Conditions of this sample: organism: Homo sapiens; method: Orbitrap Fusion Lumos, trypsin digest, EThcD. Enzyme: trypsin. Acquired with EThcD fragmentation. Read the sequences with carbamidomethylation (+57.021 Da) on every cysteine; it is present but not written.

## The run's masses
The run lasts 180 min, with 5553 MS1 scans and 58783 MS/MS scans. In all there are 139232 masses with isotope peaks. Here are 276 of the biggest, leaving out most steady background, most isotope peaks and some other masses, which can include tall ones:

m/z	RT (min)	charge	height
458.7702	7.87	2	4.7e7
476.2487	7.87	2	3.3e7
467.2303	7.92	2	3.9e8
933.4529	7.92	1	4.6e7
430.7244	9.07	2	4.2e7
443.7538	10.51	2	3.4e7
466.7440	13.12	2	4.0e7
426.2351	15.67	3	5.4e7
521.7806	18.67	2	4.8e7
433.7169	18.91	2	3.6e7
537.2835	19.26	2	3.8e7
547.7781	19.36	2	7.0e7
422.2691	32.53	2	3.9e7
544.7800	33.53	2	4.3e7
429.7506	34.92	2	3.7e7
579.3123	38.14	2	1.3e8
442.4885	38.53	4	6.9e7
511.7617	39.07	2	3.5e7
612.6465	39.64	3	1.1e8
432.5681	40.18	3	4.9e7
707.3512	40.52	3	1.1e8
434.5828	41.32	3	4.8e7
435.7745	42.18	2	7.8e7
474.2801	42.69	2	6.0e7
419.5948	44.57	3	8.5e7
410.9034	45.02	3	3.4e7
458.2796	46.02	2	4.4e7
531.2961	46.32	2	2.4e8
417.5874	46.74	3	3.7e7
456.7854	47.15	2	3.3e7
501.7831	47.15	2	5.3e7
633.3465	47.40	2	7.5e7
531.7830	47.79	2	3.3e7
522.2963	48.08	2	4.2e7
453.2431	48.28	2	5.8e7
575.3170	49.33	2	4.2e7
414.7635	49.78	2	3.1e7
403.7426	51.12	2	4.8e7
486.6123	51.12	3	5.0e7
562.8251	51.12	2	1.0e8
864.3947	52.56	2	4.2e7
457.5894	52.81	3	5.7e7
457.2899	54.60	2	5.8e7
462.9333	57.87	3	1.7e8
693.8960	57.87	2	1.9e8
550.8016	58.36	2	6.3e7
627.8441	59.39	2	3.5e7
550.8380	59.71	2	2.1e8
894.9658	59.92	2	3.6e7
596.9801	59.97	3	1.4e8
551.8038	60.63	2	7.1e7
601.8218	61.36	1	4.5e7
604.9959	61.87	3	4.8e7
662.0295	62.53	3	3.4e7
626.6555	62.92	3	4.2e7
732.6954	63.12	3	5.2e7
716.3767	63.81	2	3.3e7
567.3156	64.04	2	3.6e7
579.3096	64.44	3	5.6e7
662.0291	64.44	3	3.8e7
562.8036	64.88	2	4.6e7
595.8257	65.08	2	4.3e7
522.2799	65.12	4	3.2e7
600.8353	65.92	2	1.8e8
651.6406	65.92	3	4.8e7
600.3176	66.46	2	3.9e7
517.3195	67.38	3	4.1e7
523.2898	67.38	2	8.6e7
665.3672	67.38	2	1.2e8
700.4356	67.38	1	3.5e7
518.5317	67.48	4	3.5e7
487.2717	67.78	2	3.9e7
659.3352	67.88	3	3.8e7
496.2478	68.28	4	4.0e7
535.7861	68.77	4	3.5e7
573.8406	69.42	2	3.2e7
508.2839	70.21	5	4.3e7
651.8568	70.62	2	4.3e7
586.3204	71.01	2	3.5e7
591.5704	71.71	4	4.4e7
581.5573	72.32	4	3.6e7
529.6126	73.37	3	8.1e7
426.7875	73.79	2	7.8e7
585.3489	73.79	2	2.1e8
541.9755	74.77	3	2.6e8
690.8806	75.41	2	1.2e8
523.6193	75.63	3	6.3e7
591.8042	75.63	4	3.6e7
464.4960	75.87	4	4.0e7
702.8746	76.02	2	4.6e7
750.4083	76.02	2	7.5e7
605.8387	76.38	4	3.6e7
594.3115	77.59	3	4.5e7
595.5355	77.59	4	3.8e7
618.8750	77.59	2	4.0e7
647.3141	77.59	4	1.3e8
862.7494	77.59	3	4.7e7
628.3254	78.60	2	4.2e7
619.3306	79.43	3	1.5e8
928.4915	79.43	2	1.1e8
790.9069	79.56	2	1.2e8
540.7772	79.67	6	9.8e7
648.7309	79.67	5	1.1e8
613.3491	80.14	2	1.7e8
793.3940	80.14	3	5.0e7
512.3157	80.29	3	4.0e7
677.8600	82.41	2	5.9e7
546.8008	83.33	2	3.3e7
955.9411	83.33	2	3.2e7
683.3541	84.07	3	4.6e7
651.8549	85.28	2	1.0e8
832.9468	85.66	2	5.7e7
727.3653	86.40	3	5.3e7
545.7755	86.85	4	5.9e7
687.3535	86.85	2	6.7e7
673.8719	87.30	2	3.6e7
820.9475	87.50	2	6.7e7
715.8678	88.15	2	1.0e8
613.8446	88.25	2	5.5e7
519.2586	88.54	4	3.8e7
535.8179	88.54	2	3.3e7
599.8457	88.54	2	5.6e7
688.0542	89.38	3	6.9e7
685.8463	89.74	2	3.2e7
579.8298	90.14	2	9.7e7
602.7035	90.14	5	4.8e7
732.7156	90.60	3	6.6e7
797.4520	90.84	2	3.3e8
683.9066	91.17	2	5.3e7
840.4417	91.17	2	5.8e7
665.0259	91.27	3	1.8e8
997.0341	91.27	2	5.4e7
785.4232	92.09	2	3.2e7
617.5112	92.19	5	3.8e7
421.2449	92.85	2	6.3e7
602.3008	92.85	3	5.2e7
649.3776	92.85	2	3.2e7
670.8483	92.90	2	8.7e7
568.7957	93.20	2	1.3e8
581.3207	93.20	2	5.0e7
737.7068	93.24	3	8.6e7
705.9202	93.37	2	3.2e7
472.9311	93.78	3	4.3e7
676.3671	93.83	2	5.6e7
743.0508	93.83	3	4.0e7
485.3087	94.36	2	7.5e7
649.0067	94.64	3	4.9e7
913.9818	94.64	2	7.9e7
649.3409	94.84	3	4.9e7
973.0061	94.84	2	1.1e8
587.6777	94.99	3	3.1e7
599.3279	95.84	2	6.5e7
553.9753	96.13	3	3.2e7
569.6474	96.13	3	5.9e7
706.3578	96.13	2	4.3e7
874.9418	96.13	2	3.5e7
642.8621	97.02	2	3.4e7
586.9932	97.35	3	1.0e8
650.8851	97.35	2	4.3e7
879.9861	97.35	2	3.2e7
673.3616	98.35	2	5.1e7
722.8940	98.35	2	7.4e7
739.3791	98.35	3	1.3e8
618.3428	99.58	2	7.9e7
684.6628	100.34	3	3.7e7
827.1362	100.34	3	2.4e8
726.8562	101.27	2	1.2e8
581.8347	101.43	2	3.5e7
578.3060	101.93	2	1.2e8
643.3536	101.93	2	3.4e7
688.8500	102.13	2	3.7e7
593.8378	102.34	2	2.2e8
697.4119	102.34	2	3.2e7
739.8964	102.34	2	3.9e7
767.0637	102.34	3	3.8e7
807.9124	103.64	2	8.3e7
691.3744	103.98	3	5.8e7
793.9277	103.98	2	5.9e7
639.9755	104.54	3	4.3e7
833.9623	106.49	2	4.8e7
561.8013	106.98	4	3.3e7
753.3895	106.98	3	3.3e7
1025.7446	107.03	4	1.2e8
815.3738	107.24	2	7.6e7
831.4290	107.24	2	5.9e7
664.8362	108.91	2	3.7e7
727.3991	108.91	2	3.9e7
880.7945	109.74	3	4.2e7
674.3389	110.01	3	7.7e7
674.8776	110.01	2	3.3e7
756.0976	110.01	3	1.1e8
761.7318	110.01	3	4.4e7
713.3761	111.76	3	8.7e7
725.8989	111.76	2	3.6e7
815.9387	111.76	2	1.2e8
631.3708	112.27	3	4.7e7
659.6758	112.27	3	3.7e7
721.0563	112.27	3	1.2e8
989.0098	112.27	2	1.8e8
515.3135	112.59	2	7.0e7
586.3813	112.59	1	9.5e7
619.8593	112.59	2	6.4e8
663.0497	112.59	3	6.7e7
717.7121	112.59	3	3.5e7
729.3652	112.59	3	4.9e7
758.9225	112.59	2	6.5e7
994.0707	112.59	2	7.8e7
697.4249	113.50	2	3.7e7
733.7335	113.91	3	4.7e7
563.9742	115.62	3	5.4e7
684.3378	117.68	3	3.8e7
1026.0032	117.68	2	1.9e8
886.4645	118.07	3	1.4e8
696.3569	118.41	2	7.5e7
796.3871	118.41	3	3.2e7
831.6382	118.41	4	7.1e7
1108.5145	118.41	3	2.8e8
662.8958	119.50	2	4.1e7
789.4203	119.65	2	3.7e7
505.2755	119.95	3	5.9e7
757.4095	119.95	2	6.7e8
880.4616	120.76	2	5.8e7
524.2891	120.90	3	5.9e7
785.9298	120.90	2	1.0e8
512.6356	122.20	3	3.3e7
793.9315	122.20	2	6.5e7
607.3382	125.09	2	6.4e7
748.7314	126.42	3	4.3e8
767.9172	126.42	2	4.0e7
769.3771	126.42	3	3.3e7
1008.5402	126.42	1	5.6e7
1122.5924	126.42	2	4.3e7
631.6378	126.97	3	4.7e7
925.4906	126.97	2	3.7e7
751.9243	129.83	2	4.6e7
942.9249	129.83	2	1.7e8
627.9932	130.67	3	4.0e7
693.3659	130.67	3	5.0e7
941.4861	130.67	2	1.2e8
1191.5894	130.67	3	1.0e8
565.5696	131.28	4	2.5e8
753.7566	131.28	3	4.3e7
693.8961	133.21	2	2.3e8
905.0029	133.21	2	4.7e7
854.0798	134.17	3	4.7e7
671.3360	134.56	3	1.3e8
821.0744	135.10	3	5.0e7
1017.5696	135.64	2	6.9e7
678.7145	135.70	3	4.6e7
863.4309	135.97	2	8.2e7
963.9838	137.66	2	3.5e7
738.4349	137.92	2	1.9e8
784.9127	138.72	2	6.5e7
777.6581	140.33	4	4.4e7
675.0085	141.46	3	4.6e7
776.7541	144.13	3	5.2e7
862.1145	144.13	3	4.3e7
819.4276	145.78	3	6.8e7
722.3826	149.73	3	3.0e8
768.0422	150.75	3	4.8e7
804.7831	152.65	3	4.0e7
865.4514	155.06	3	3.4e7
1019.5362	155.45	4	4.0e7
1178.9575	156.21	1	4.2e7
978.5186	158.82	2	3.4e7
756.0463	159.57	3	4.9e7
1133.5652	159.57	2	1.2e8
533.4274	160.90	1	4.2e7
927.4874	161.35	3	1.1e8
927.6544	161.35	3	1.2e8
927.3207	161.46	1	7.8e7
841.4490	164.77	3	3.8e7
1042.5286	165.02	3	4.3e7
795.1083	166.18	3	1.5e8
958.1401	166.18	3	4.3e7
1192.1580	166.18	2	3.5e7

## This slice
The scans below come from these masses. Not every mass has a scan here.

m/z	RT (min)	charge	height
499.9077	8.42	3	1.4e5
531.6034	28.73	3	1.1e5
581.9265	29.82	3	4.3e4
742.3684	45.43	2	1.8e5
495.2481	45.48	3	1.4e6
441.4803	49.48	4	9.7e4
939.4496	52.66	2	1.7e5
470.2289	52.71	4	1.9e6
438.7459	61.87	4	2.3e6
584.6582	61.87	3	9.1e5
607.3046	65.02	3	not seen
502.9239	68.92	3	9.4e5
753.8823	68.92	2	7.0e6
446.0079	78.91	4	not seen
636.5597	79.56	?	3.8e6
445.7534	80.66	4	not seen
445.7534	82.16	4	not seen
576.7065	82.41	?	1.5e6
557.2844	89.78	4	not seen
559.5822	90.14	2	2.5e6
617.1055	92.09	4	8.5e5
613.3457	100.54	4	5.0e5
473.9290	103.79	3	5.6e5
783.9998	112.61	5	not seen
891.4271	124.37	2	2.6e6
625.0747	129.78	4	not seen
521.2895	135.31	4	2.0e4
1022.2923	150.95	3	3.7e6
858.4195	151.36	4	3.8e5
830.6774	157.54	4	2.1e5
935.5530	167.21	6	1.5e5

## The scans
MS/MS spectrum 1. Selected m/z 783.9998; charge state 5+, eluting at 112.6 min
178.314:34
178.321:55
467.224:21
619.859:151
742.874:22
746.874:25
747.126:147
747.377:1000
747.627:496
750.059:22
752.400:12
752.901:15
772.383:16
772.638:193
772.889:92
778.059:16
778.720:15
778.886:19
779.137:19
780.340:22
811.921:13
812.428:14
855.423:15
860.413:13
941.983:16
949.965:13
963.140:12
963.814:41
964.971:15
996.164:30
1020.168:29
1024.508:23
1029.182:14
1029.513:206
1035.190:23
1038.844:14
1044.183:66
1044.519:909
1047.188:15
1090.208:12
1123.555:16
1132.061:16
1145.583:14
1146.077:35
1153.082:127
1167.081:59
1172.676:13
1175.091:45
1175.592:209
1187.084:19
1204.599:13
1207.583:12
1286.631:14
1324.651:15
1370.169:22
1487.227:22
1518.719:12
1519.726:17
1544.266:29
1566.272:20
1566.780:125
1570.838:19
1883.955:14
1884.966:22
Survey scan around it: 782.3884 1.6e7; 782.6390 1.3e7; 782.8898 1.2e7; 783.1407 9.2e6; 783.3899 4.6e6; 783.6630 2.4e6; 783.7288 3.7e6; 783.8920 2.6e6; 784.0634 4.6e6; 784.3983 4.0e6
Candidates, best first: unidentified

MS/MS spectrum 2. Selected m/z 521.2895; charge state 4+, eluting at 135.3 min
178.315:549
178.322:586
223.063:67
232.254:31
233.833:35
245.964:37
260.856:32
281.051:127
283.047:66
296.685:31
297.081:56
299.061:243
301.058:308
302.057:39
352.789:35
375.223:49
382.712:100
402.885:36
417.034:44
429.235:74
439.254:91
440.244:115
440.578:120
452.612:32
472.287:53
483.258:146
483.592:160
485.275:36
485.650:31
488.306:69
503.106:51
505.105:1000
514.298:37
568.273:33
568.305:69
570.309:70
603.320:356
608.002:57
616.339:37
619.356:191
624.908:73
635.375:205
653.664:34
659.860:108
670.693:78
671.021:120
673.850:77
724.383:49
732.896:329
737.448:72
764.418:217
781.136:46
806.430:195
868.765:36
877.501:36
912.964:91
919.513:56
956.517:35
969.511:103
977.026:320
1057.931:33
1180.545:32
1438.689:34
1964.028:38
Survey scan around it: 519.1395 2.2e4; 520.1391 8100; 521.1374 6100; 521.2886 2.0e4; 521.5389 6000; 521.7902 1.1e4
Candidates, best first:
#1 KLLHPMDEVAAIEFLIDK (0.99)
Annotation: 375.223: y3; 382.712: y6^2; 439.254: y7^2; 440.244: b12^3; 440.578: b12^3 13C; 472.287: z4; 483.258: b13^3; 483.592: b13^3 13C; 488.306: y4; 603.320: b11^2; 616.339: z11^2; 619.356: z5; 635.375: y5; 659.860: b12^2; 673.850: z12^2; 724.383: b13^2; 732.896: c13^2; 737.448: c6; 764.418: y6; 806.430: c14^2; 877.501: y7; 912.964: z16^2; 919.513: c16^2; 969.511: z17^2; 977.026: c17^2

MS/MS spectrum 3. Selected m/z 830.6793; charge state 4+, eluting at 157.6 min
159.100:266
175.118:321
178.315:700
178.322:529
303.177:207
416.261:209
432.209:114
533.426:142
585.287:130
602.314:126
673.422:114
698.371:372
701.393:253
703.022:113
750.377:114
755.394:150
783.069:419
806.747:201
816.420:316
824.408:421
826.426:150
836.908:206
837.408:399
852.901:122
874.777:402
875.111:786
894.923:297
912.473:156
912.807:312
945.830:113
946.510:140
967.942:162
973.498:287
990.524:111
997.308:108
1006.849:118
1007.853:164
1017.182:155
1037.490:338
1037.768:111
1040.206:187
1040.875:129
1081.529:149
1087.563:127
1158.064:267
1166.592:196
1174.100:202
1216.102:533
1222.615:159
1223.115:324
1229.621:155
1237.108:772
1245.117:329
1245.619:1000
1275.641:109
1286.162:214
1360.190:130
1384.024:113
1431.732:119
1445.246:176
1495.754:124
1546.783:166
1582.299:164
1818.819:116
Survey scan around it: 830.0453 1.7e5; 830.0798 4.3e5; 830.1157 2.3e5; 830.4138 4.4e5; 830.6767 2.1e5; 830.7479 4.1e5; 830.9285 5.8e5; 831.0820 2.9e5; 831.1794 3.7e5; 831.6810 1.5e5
Candidates, best first:
#1 ADVEAVLGFAGALDAFTFVPGSHPALHPGQTAR (0.90)
Annotation: 159.100: z1; 175.118: y1; 432.209: c4; 585.287: b6; 602.314: c6; 698.371: b7; 750.377: z7; 755.394: b8; 783.069: y23^3; 806.747: y24^3; 826.426: prec-NH3^4; 874.777: y26^3; 875.111: y26^3 13C; 912.473: y27^3; 912.807: y27^3 13C; 973.498: b10; 990.524: c10; 1006.849: z30^3; 1174.100: y23^2; 1229.621: c25^2; 1286.162: c26^2; 1360.190: z27^2; 1431.732: c29^2; 1445.246: z29^2; 1495.754: c30^2

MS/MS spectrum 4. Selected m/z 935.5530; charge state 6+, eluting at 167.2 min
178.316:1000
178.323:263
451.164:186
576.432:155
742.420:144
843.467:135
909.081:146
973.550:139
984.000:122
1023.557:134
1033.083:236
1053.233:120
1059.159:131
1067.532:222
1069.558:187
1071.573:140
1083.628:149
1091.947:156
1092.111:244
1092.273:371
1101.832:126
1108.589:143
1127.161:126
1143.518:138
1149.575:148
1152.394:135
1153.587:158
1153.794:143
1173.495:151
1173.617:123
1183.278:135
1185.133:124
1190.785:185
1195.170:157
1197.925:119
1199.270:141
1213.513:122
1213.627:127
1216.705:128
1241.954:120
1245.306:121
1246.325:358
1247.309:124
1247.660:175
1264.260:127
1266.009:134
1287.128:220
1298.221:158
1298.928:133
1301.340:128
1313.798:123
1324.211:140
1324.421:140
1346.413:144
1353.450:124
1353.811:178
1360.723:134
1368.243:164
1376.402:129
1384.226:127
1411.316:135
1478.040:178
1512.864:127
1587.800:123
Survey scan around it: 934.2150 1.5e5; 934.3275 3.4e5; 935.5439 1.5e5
Candidates, best first: not identified

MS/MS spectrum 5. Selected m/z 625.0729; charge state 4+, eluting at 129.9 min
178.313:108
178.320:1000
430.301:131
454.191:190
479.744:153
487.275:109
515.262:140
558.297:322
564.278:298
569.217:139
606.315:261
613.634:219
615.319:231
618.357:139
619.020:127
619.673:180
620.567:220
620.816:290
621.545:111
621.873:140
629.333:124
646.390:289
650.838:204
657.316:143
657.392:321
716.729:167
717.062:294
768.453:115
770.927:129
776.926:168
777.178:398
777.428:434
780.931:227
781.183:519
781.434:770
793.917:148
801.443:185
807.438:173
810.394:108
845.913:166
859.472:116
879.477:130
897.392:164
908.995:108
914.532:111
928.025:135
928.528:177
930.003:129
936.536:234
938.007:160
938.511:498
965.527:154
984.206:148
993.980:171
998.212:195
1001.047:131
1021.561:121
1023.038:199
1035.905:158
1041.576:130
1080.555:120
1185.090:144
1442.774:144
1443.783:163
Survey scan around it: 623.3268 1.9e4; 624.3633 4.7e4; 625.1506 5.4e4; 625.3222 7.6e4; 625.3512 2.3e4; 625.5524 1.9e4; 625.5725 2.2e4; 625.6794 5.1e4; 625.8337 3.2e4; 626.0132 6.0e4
Candidates, best first:
#1 YGTDDEAKKQADALLAFMTPIAK (0.90)
Annotation: 454.191: c4; 487.275: y9-H2O^2; 564.278: b16^3; 569.217: c5; 620.567: prec-H2O^4; 620.816: prec-NH3^4; 801.443: z15^2; 807.438: y7; 810.394: b15^2; 845.913: b16^2; 897.392: c8; 965.527: z18^2; 1023.038: z19^2; 1080.555: z20^2

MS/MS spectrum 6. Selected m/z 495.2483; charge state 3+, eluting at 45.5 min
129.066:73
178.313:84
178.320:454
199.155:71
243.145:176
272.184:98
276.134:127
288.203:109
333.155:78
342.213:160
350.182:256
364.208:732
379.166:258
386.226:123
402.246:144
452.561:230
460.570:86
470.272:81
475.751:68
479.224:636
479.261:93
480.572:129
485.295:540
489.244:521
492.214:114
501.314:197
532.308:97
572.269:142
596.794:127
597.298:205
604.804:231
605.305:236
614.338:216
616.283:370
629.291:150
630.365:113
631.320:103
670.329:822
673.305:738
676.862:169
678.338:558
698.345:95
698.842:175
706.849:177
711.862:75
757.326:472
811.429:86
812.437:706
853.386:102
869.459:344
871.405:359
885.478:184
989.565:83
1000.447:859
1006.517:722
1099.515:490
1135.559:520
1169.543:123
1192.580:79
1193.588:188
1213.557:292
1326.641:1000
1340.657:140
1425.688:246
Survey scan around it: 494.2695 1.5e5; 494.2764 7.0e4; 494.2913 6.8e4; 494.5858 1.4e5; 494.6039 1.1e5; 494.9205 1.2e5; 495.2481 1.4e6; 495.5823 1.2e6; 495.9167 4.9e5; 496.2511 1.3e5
Candidates, best first:
#1 AGFGEHGTPEVNIR (0.99)
Annotation: 129.066: b2; 272.184: z2; 276.134: b3; 288.203: y2; 333.155: b4; 350.182: c4; 364.208: y6^2; 379.166: b8^2; 386.226: z3; 402.246: y3; 452.561: y12^3; 479.224: c5; 485.295: z4; 489.244: prec-H2O^3; 492.214: b10^2; 501.314: y4; 596.794: z11^2; 604.804: y11^2; 605.305: y11^2 13C; 614.338: z5; 616.283: c6; 670.329: z12^2; 673.305: c7; 678.338: y12^2; 698.842: z13^2; 706.849: y13^2; 757.326: b8; 811.429: y7-NH3; 812.437: z7; 869.459: z8; 871.405: c9; 885.478: y8; 1000.447: c10; 1006.517: z9; 1099.515: c11; 1135.559: z10; 1192.580: z11; 1193.588: z11+H; 1213.557: c12; 1326.641: c13; 1340.657: z12+H

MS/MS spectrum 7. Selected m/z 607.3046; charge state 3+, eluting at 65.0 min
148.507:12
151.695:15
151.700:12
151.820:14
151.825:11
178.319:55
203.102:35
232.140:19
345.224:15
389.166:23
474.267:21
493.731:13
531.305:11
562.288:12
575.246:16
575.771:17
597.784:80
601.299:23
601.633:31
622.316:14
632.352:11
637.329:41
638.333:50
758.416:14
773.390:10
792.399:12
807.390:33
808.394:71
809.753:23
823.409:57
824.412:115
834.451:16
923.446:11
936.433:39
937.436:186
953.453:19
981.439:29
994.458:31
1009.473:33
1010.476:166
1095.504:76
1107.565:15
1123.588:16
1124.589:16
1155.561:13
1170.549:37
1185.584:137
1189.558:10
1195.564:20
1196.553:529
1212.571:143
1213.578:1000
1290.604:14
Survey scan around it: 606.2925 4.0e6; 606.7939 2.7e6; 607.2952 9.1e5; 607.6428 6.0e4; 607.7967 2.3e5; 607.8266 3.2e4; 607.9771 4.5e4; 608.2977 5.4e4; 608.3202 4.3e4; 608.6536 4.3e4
Candidates, best first:
#1 DKANAAGQTEWTFVGPK (0.90)
Annotation: 493.731: b10^2; 531.305: z5; 601.299: prec-H2O^3; 601.633: prec-NH3^3; 632.352: z6; 773.390: c8; 834.451: y7; 1189.558: c11; 1290.604: c12

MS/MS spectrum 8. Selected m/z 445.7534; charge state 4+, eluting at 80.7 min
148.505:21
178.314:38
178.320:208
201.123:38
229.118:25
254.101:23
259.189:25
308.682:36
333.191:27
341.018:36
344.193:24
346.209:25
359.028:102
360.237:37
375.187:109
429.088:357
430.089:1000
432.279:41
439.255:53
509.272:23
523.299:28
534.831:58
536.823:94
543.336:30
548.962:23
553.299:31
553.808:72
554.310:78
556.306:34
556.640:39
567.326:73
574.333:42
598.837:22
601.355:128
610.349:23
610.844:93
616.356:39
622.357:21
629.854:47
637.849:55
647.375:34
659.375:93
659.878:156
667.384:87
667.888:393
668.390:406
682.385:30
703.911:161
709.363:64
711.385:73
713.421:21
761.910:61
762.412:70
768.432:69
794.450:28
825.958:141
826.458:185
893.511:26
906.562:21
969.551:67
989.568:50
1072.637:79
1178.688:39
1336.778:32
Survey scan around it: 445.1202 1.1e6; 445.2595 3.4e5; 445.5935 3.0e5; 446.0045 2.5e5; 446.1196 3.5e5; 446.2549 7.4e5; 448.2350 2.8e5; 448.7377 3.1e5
Candidates, best first:
#1 IDELIKPVFDAYTKK (0.99)
Annotation: 201.123: a2; 229.118: b2; 259.189: z2; 360.237: z3; 375.187: c3; 523.299: z4; 536.823: c9^2; 556.306: y14^3; 556.640: y14^3 13C; 598.837: y10^2; 601.355: c5; 610.349: y5; 629.854: c11^2; 647.375: z11^2; 703.911: z12^2; 709.363: z6; 711.385: c12^2; 761.910: c13^2; 762.412: c13^2 13C; 768.432: z13^2; 825.958: c14^2; 826.458: c14^2 13C; 1072.637: c9

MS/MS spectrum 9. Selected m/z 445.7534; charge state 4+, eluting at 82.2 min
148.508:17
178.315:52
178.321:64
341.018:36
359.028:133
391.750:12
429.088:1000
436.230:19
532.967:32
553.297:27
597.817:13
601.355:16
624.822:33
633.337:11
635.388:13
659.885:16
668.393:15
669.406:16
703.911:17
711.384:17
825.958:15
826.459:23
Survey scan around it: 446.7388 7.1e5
Same precursor as scan 8. Recurring here: scan 8's c5, c12^2, c14^2 and z12^2.
Candidates, best first:
#1 IDELIKPVFDAYTKK (0.90)
Annotation: 601.355: c5; 703.911: z12^2; 711.384: c12^2; 825.958: c14^2; 826.459: c14^2 13C

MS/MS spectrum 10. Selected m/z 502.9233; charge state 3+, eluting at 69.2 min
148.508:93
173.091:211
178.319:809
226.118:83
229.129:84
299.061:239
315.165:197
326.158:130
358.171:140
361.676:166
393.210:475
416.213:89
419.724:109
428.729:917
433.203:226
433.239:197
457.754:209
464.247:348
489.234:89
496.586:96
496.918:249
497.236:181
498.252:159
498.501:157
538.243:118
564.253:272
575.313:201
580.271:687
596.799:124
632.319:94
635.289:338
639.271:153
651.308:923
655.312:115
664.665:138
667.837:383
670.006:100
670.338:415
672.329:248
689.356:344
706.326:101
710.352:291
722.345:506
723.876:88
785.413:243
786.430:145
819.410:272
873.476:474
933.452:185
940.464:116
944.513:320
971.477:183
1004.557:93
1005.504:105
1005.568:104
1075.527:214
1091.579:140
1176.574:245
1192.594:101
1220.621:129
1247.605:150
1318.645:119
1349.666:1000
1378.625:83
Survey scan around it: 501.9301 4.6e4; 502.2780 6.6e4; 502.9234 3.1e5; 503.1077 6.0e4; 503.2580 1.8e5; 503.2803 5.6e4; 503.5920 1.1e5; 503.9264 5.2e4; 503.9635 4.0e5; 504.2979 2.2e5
Candidates, best first:
#1 ATAATAANLAAFEER (0.99)
Annotation: 173.091: b2; 226.118: b3-H2O; 315.165: b4; 326.158: y5^2; 358.171: TAAN internal; 361.676: y6^2; 416.213: b5; 433.203: y3; 433.239: c5; 496.918: prec-H2O^3; 564.253: z4; 575.313: c7; 580.271: y4; 596.799: y11^2; 632.319: y12^2; 635.289: z5; 651.308: y5; 667.837: y13^2; 672.329: b8; 689.356: c8; 706.326: z6; 710.352: z14^2; 722.345: y6; 785.413: b9; 819.410: z7; 873.476: c10; 933.452: z8; 944.513: c11; 1005.504: z9+H; 1075.527: z10; 1091.579: c12; 1176.574: z11; 1192.594: y11; 1220.621: c13; 1247.605: z12; 1318.645: z13; 1349.666: c14

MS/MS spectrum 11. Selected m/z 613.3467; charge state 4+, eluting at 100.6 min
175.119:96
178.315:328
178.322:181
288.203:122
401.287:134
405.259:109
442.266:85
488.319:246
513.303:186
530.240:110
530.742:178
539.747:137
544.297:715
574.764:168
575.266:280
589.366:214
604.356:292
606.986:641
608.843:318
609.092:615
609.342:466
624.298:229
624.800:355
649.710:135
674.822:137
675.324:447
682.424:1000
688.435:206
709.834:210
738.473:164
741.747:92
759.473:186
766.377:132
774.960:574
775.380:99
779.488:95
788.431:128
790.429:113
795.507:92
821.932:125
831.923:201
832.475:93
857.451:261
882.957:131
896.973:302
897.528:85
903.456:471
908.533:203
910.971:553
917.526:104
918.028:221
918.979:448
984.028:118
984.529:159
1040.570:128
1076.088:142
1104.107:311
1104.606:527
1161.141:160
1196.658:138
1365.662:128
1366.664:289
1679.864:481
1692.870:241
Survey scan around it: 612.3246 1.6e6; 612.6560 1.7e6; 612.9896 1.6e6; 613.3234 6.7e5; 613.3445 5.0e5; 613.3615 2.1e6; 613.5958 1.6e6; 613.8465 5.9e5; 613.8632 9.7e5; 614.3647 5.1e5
Candidates, best first:
#1 QVFEPGIDKPWLGSAARPLAGIK (0.99)
Annotation: 405.259: z8^2; 608.843: prec-H2O^4; 609.092: prec-NH3^4; 609.342: prec-NH3^4 13C; 649.710: y19^3; 738.473: z7; 741.747: y21^3; 774.960: z15^2; 788.431: c7; 821.932: c15^2; 832.475: z16^2; 857.451: c16^2; 903.456: c8; 917.526: z18^2; 918.028: z18^2 13C; 984.028: c18^2; 984.529: c18^2 13C; 1040.570: c19^2; 1076.088: c20^2; 1104.107: z21^2; 1104.606: c21^2; 1161.141: c22^2
Likely co-fragmented peptide: SLTELPPLLSR/2 at m/z 613.36, with 175.119: y1; 488.319: y4; 544.297: b5; 682.424: y6; 795.507: y7

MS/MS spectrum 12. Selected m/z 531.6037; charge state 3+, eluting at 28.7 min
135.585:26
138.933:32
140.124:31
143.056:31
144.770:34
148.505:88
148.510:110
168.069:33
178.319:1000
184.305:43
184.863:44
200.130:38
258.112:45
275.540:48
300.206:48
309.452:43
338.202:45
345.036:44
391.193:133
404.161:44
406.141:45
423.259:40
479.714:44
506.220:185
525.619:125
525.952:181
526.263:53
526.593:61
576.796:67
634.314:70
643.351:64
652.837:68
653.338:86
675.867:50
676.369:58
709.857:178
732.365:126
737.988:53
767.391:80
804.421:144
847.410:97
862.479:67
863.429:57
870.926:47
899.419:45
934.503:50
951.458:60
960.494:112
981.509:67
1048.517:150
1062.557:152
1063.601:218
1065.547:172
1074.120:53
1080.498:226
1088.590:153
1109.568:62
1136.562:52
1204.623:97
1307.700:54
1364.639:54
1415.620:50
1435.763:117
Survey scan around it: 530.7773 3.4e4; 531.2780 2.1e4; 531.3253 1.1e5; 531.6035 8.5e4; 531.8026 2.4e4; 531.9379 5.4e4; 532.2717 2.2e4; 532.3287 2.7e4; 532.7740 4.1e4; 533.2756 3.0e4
Candidates, best first:
#1 TGNTDKLGM[Oxidation]ENIGVK (0.99)
Annotation: 391.193: c4; 506.220: c5; 634.314: c6; 643.351: z6; 652.837: z12^2; 653.338: z12^2 13C; 709.857: z13^2; 732.365: c14^2; 804.421: c8; 847.410: z8; 863.429: y8; 951.458: c9; 960.494: z9; 1080.498: c10; 1088.590: z10; 1204.623: z11+H; 1364.639: c13

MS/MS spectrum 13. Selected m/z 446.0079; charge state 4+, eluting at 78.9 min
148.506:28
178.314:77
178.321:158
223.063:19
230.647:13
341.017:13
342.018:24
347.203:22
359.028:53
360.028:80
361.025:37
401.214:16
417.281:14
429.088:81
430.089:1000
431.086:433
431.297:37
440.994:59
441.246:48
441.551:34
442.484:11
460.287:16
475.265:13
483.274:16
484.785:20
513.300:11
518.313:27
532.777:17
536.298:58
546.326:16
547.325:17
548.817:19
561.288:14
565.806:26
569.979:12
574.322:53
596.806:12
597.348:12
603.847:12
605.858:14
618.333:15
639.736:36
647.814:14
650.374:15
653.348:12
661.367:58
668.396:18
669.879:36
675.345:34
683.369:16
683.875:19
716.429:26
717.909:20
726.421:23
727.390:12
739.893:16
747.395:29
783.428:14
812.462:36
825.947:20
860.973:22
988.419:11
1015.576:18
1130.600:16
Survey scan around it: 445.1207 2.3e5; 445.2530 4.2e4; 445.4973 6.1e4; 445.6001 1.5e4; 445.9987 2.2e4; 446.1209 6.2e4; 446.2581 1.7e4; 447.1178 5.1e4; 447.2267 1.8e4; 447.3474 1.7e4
Candidates, best first:
#1 KALSFPLGHGALELATR (0.90)
Annotation: 230.647: y4^2; 347.203: y3; 417.281: c4; 441.246: b13^3; 460.287: y4; 475.265: y9-H2O^2; 484.785: c9^2; 513.300: c10^2; 536.298: b16^3; 547.325: b5; 548.817: c11^2; 574.322: z5+H; 661.367: b13^2; 669.879: c13^2; 683.369: z13^2; 683.875: z13^2 13C; 717.909: b14^2; 726.421: c14^2; 783.428: z15^2; 812.462: c16^2

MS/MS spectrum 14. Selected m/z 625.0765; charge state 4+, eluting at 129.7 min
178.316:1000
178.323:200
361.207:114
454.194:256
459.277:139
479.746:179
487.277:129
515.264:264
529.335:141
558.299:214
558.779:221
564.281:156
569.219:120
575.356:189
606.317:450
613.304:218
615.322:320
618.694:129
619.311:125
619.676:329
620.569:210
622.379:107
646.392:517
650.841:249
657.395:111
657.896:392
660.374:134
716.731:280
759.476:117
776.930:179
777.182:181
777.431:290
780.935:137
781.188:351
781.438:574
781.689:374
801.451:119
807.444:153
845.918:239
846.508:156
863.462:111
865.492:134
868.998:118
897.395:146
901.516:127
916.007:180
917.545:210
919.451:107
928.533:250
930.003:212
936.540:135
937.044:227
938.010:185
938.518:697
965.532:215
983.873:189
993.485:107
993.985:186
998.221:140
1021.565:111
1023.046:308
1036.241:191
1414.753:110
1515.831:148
The same precursor as scan 5 and at about the same time. Shared peaks include scan 5's b16^3, c4, c5, c8, y7, z15^2, z18^2 and z19^2.
Candidates, best first:
#1 YGTDDEAKKQADALLAFMTPIAK (0.90)
Annotation: 454.194: c4; 487.277: y9-H2O^2; 529.335: y5; 564.281: b16^3; 569.219: c5; 613.304: b17^3; 620.569: prec-H2O^4; 660.374: y6; 801.451: z15^2; 807.444: y7; 845.918: b16^2; 865.492: z16^2; 897.395: c8; 919.451: b17^2; 965.532: z18^2; 993.485: c18^2; 993.985: c18^2 13C; 1023.046: z19^2

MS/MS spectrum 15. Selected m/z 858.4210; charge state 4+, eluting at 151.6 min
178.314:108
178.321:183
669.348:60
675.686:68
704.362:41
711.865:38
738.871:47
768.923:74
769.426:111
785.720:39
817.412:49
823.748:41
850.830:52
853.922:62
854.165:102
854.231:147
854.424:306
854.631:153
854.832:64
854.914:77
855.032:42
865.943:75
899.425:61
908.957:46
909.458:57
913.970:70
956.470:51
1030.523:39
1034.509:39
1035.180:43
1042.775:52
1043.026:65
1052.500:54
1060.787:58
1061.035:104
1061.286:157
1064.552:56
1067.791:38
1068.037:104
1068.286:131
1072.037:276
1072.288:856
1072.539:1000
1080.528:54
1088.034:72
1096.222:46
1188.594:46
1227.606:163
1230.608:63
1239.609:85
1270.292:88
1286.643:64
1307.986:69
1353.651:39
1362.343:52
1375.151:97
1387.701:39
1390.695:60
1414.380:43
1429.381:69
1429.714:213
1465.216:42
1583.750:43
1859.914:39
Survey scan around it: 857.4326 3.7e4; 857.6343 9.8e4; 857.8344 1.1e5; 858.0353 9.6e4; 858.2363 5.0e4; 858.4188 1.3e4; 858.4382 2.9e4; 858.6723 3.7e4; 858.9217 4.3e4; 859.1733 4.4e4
Candidates, best first:
#1 LFQWYHEALNAFLNTCPTGNALQHQFGPR (0.60)
Annotation: 711.865: y13^2; 817.412: b13^2; 853.922: prec-H2O^4; 854.165: prec-NH3^4; 854.424: z7+H; 899.425: y16^2; 1188.594: b9; 1390.695: c11

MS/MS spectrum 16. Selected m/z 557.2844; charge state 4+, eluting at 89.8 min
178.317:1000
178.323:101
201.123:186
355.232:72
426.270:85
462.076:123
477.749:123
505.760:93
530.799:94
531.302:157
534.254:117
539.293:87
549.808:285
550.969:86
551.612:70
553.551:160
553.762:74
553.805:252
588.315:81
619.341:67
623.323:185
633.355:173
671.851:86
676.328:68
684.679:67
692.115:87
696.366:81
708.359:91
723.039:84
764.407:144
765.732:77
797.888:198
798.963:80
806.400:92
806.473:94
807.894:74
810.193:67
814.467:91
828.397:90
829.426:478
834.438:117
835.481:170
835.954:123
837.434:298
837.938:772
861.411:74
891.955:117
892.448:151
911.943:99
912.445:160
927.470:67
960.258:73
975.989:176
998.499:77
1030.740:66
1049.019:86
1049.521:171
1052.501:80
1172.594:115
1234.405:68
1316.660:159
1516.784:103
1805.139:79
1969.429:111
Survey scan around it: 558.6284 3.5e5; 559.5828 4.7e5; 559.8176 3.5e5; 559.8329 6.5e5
Candidates, best first:
#1 STAKDIDKALDAAHAAADAWGK (0.99)
Annotation: 530.799: c10^2; 588.315: c11^2; 633.355: c6; 676.328: z14^2; 708.359: z21^3; 797.888: z16^2; 834.438: c17^2; 891.955: c18^2; 911.943: z18^2; 912.445: z18^2 13C; 927.470: c19^2; 975.989: z19^2; 1049.019: c21^2; 1049.521: c21^2 13C; 1052.501: z11

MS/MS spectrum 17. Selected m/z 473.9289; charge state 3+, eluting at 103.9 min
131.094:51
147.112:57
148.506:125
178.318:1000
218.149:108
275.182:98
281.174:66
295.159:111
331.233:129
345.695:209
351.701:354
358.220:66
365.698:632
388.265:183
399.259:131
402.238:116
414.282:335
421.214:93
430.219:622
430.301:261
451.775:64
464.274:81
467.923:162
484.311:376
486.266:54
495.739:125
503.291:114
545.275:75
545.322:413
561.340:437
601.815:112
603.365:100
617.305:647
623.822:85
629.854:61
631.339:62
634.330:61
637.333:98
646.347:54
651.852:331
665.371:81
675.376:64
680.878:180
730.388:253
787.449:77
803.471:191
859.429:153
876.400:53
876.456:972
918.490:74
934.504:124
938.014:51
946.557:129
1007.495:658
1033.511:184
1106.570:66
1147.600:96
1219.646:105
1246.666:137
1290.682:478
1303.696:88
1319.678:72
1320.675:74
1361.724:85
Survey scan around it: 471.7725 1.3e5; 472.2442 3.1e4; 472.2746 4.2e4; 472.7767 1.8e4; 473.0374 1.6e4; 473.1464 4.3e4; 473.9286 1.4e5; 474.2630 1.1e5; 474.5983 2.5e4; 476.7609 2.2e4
Candidates, best first:
#1 TRIDMLEMVLAK (0.99)
Annotation: 131.094: z1; 147.112: y1; 218.149: y2; 275.182: c2; 281.174: y5^2; 331.233: y3; 345.695: y6^2; 365.698: b6^2; 388.265: c3; 402.238: y7^2; 414.282: z4; 421.214: b7-H2O^2; 430.219: b7^2; 430.301: y4; 467.923: prec-H2O^3; 486.266: b4; 495.739: b8^2; 503.291: c4; 545.275: b9^2; 545.322: z5; 561.340: y5; 601.815: b10^2; 617.305: b5; 634.330: c5; 637.333: b11^2; 651.852: z11^2; 675.376: z6+H; 730.388: b6; 787.449: z7; 803.471: y7; 859.429: b7; 876.456: c7; 918.490: z8; 934.504: y8; 1007.495: c8; 1033.511: z9; 1106.570: c9; 1147.600: z10+H; 1219.646: c10; 1290.682: c11

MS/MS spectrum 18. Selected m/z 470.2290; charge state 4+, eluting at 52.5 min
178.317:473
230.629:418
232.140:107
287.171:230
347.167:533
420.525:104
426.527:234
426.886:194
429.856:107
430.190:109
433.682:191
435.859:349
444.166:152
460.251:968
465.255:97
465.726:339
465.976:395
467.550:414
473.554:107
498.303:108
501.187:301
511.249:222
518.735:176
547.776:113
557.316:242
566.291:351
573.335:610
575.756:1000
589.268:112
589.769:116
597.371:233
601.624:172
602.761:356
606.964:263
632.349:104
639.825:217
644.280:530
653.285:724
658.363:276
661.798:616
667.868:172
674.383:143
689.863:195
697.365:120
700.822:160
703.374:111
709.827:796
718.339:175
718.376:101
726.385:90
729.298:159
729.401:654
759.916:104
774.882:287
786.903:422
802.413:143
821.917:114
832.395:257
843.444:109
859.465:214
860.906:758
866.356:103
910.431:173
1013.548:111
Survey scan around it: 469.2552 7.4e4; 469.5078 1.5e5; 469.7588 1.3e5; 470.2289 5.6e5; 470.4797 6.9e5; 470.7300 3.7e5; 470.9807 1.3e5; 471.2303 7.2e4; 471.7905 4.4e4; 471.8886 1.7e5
Candidates, best first:
#1 ECHGDIHLGNATLIDGR (0.99)
Annotation: 230.629: y4^2; 232.140: y2; 287.171: y5^2; 347.167: y3; 433.682: c7^2; 435.859: b12^3; 444.166: c3; 460.251: y4; 465.726: prec-H2O^4; 465.976: prec-NH3^4; 473.554: b13^3; 501.187: c4; 511.249: b14^3; 518.735: c9^2; 557.316: z5; 573.335: y5; 575.756: c10^2; 602.761: b11^2; 632.349: z12^2; 644.280: b12-H2O^2; 653.285: b12^2; 658.363: z6; 661.798: c12^2; 674.383: y6; 689.863: z13^2; 700.822: b13-H2O^2; 709.827: b13^2; 718.339: c13^2; 718.376: z14^2; 726.385: y14^2; 729.298: c6; 729.401: z7; 774.882: c14^2; 786.903: z15^2; 832.395: c15^2; 843.444: z8; 859.465: y8; 860.906: c16^2; 866.356: c7; 1013.548: z10

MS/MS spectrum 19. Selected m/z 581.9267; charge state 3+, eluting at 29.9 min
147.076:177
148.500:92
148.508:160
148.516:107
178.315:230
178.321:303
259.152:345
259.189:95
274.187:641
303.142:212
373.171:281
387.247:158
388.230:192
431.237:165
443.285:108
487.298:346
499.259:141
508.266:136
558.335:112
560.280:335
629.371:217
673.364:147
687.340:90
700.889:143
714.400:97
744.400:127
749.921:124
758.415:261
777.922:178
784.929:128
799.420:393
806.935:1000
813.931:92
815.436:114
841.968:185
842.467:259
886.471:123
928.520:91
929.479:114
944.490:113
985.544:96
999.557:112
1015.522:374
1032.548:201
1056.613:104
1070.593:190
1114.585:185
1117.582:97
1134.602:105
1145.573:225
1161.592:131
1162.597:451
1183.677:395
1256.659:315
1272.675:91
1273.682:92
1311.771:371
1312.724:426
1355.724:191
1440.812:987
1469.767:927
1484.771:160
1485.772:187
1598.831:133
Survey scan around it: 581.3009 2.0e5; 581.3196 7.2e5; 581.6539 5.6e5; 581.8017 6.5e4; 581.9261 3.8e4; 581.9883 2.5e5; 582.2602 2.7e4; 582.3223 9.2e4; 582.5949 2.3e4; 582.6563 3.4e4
Candidates, best first: not identified

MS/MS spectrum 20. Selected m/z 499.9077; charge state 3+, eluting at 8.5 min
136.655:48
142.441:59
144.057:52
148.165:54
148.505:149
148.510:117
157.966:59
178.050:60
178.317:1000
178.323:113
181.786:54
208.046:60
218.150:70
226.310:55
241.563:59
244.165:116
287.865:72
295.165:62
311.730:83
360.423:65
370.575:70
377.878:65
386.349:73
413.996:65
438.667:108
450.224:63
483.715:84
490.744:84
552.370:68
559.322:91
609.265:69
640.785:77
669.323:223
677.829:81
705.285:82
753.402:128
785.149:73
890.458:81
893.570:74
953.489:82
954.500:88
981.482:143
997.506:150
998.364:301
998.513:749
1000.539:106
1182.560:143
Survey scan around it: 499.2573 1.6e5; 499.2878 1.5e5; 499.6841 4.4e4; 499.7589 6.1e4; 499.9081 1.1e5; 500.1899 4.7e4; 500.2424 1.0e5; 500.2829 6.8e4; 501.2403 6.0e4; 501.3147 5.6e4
Candidates, best first:
#1 SGAVLNHGHYEDAK (0.90)
Annotation: 218.150: y2; 559.322: c6; 609.265: z5; 640.785: b12^2; 669.323: z12^2; 753.402: c8; 890.458: c9; 1182.560: c11

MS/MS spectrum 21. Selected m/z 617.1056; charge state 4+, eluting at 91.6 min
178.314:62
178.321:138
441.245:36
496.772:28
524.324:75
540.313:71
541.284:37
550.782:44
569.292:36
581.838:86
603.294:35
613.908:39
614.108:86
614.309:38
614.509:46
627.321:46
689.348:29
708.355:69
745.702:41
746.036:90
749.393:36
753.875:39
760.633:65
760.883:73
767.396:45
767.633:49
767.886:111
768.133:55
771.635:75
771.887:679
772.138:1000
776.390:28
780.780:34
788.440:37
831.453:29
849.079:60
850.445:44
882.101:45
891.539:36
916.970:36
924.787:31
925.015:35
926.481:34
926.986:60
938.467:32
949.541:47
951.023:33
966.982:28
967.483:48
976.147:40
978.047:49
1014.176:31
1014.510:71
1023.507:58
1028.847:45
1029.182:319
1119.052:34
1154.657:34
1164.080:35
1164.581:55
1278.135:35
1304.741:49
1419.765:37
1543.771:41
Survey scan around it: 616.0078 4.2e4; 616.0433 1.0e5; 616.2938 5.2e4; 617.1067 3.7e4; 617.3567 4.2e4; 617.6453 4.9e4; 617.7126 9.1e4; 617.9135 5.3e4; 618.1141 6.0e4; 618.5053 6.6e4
Candidates, best first:
#1 VPPVRVPERDEPVPLAQGLLQR (0.60)
Annotation: 524.324: c9^2; 581.838: c10^2; 788.440: z14^2; 891.539: c8; 951.023: z17^2; 1154.657: c21^2; 1304.741: z12; 1419.765: z13

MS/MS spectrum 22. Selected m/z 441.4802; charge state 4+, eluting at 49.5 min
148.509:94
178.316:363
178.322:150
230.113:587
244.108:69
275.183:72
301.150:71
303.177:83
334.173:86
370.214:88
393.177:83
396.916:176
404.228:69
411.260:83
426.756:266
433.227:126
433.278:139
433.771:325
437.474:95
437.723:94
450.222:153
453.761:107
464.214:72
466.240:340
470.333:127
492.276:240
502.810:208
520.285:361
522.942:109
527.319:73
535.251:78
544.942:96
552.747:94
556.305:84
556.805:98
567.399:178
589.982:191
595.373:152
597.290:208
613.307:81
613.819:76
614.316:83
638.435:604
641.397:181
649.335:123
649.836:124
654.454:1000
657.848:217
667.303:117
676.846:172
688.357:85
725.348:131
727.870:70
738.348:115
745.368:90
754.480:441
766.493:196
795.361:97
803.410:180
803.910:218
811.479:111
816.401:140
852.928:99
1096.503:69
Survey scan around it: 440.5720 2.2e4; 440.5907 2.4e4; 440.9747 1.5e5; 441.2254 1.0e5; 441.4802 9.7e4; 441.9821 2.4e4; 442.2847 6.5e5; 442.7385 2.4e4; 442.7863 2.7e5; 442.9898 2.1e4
Candidates, best first:
#1 TRDATLHLNQFYQR (0.90)
Annotation: 275.183: c2; 303.177: y2; 433.227: b11^3; 450.222: z3; 466.240: y3; 520.285: c9^2; 597.290: z4; 613.307: y4; 649.335: b11^2; 649.836: b11^2 13C; 657.848: c11^2; 725.348: z5; 745.368: z12^2; 803.410: c13^2; 803.910: c13^2 13C
Likely co-fragmented peptide: TQAILPLK/2 at m/z 442.28, with 230.113: b2; 301.150: b3; 470.333: y4; 527.319: b5; 654.454: y6

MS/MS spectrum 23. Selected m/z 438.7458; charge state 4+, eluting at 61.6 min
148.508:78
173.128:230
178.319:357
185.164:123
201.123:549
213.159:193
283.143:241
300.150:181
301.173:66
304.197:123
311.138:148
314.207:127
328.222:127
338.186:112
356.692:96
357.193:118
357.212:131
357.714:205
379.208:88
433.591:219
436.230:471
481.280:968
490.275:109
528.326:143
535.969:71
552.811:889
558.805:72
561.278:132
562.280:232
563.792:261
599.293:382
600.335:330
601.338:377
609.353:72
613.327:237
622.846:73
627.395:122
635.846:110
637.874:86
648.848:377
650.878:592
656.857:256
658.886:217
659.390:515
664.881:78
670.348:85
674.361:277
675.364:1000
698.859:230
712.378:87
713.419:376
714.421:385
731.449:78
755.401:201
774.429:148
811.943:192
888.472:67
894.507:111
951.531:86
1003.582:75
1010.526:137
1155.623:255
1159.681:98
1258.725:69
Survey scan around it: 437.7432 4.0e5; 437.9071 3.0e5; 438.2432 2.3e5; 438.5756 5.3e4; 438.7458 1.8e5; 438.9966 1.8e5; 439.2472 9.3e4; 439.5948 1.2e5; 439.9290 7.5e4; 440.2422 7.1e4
Candidates, best first:
#1 FYPLVHNTHVNGILK (0.99)
Annotation: 283.143: a2; 311.138: b2; 379.208: b6^2; 436.230: b7^2; 481.280: y13^3; 490.275: z9^2; 528.326: z5; 558.805: z10^2; 563.792: c9^2; 613.327: c10^2; 627.395: z6; 664.881: z12^2; 670.348: c11^2; 698.859: c12^2; 755.401: c13^2; 774.429: c6; 811.943: c14^2; 888.472: c7
Likely co-fragmented peptide: KGTDVVLYGFGR/3 at m/z 437.91, with 599.293: y5; 600.335: b6; 712.378: y6; 713.419: b7

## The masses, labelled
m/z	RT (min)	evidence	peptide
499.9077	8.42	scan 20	SGAVLNHGHYEDAK
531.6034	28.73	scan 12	TGNTDKLGM[Oxidation]ENIGVK
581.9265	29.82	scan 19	no label
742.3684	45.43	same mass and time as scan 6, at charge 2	AGFGEHGTPEVNIR
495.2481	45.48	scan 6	AGFGEHGTPEVNIR
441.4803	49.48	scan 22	TRDATLHLNQFYQR
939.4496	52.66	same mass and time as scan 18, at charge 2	ECHGDIHLGNATLIDGR
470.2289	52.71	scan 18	ECHGDIHLGNATLIDGR
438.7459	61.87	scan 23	FYPLVHNTHVNGILK
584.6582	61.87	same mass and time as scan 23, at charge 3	FYPLVHNTHVNGILK
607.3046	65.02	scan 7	DKANAAGQTEWTFVGPK
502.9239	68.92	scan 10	ATAATAANLAAFEER
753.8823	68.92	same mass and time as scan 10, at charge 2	ATAATAANLAAFEER
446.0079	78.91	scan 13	KALSFPLGHGALELATR
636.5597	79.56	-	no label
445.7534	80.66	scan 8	IDELIKPVFDAYTKK
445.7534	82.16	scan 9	IDELIKPVFDAYTKK
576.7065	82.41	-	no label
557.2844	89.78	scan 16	STAKDIDKALDAAHAAADAWGK
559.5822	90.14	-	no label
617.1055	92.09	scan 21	VPPVRVPERDEPVPLAQGLLQR (uncertain)
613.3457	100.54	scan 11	QVFEPGIDKPWLGSAARPLAGIK
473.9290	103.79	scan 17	TRIDMLEMVLAK
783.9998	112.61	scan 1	no label
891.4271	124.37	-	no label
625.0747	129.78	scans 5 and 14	YGTDDEAKKQADALLAFMTPIAK
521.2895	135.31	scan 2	KLLHPMDEVAAIEFLIDK
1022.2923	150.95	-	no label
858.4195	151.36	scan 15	LFQWYHEALNAFLNTCPTGNALQHQFGPR (uncertain)
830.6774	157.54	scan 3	ADVEAVLGFAGALDAFTFVPGSHPALHPGQTAR
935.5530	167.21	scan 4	no label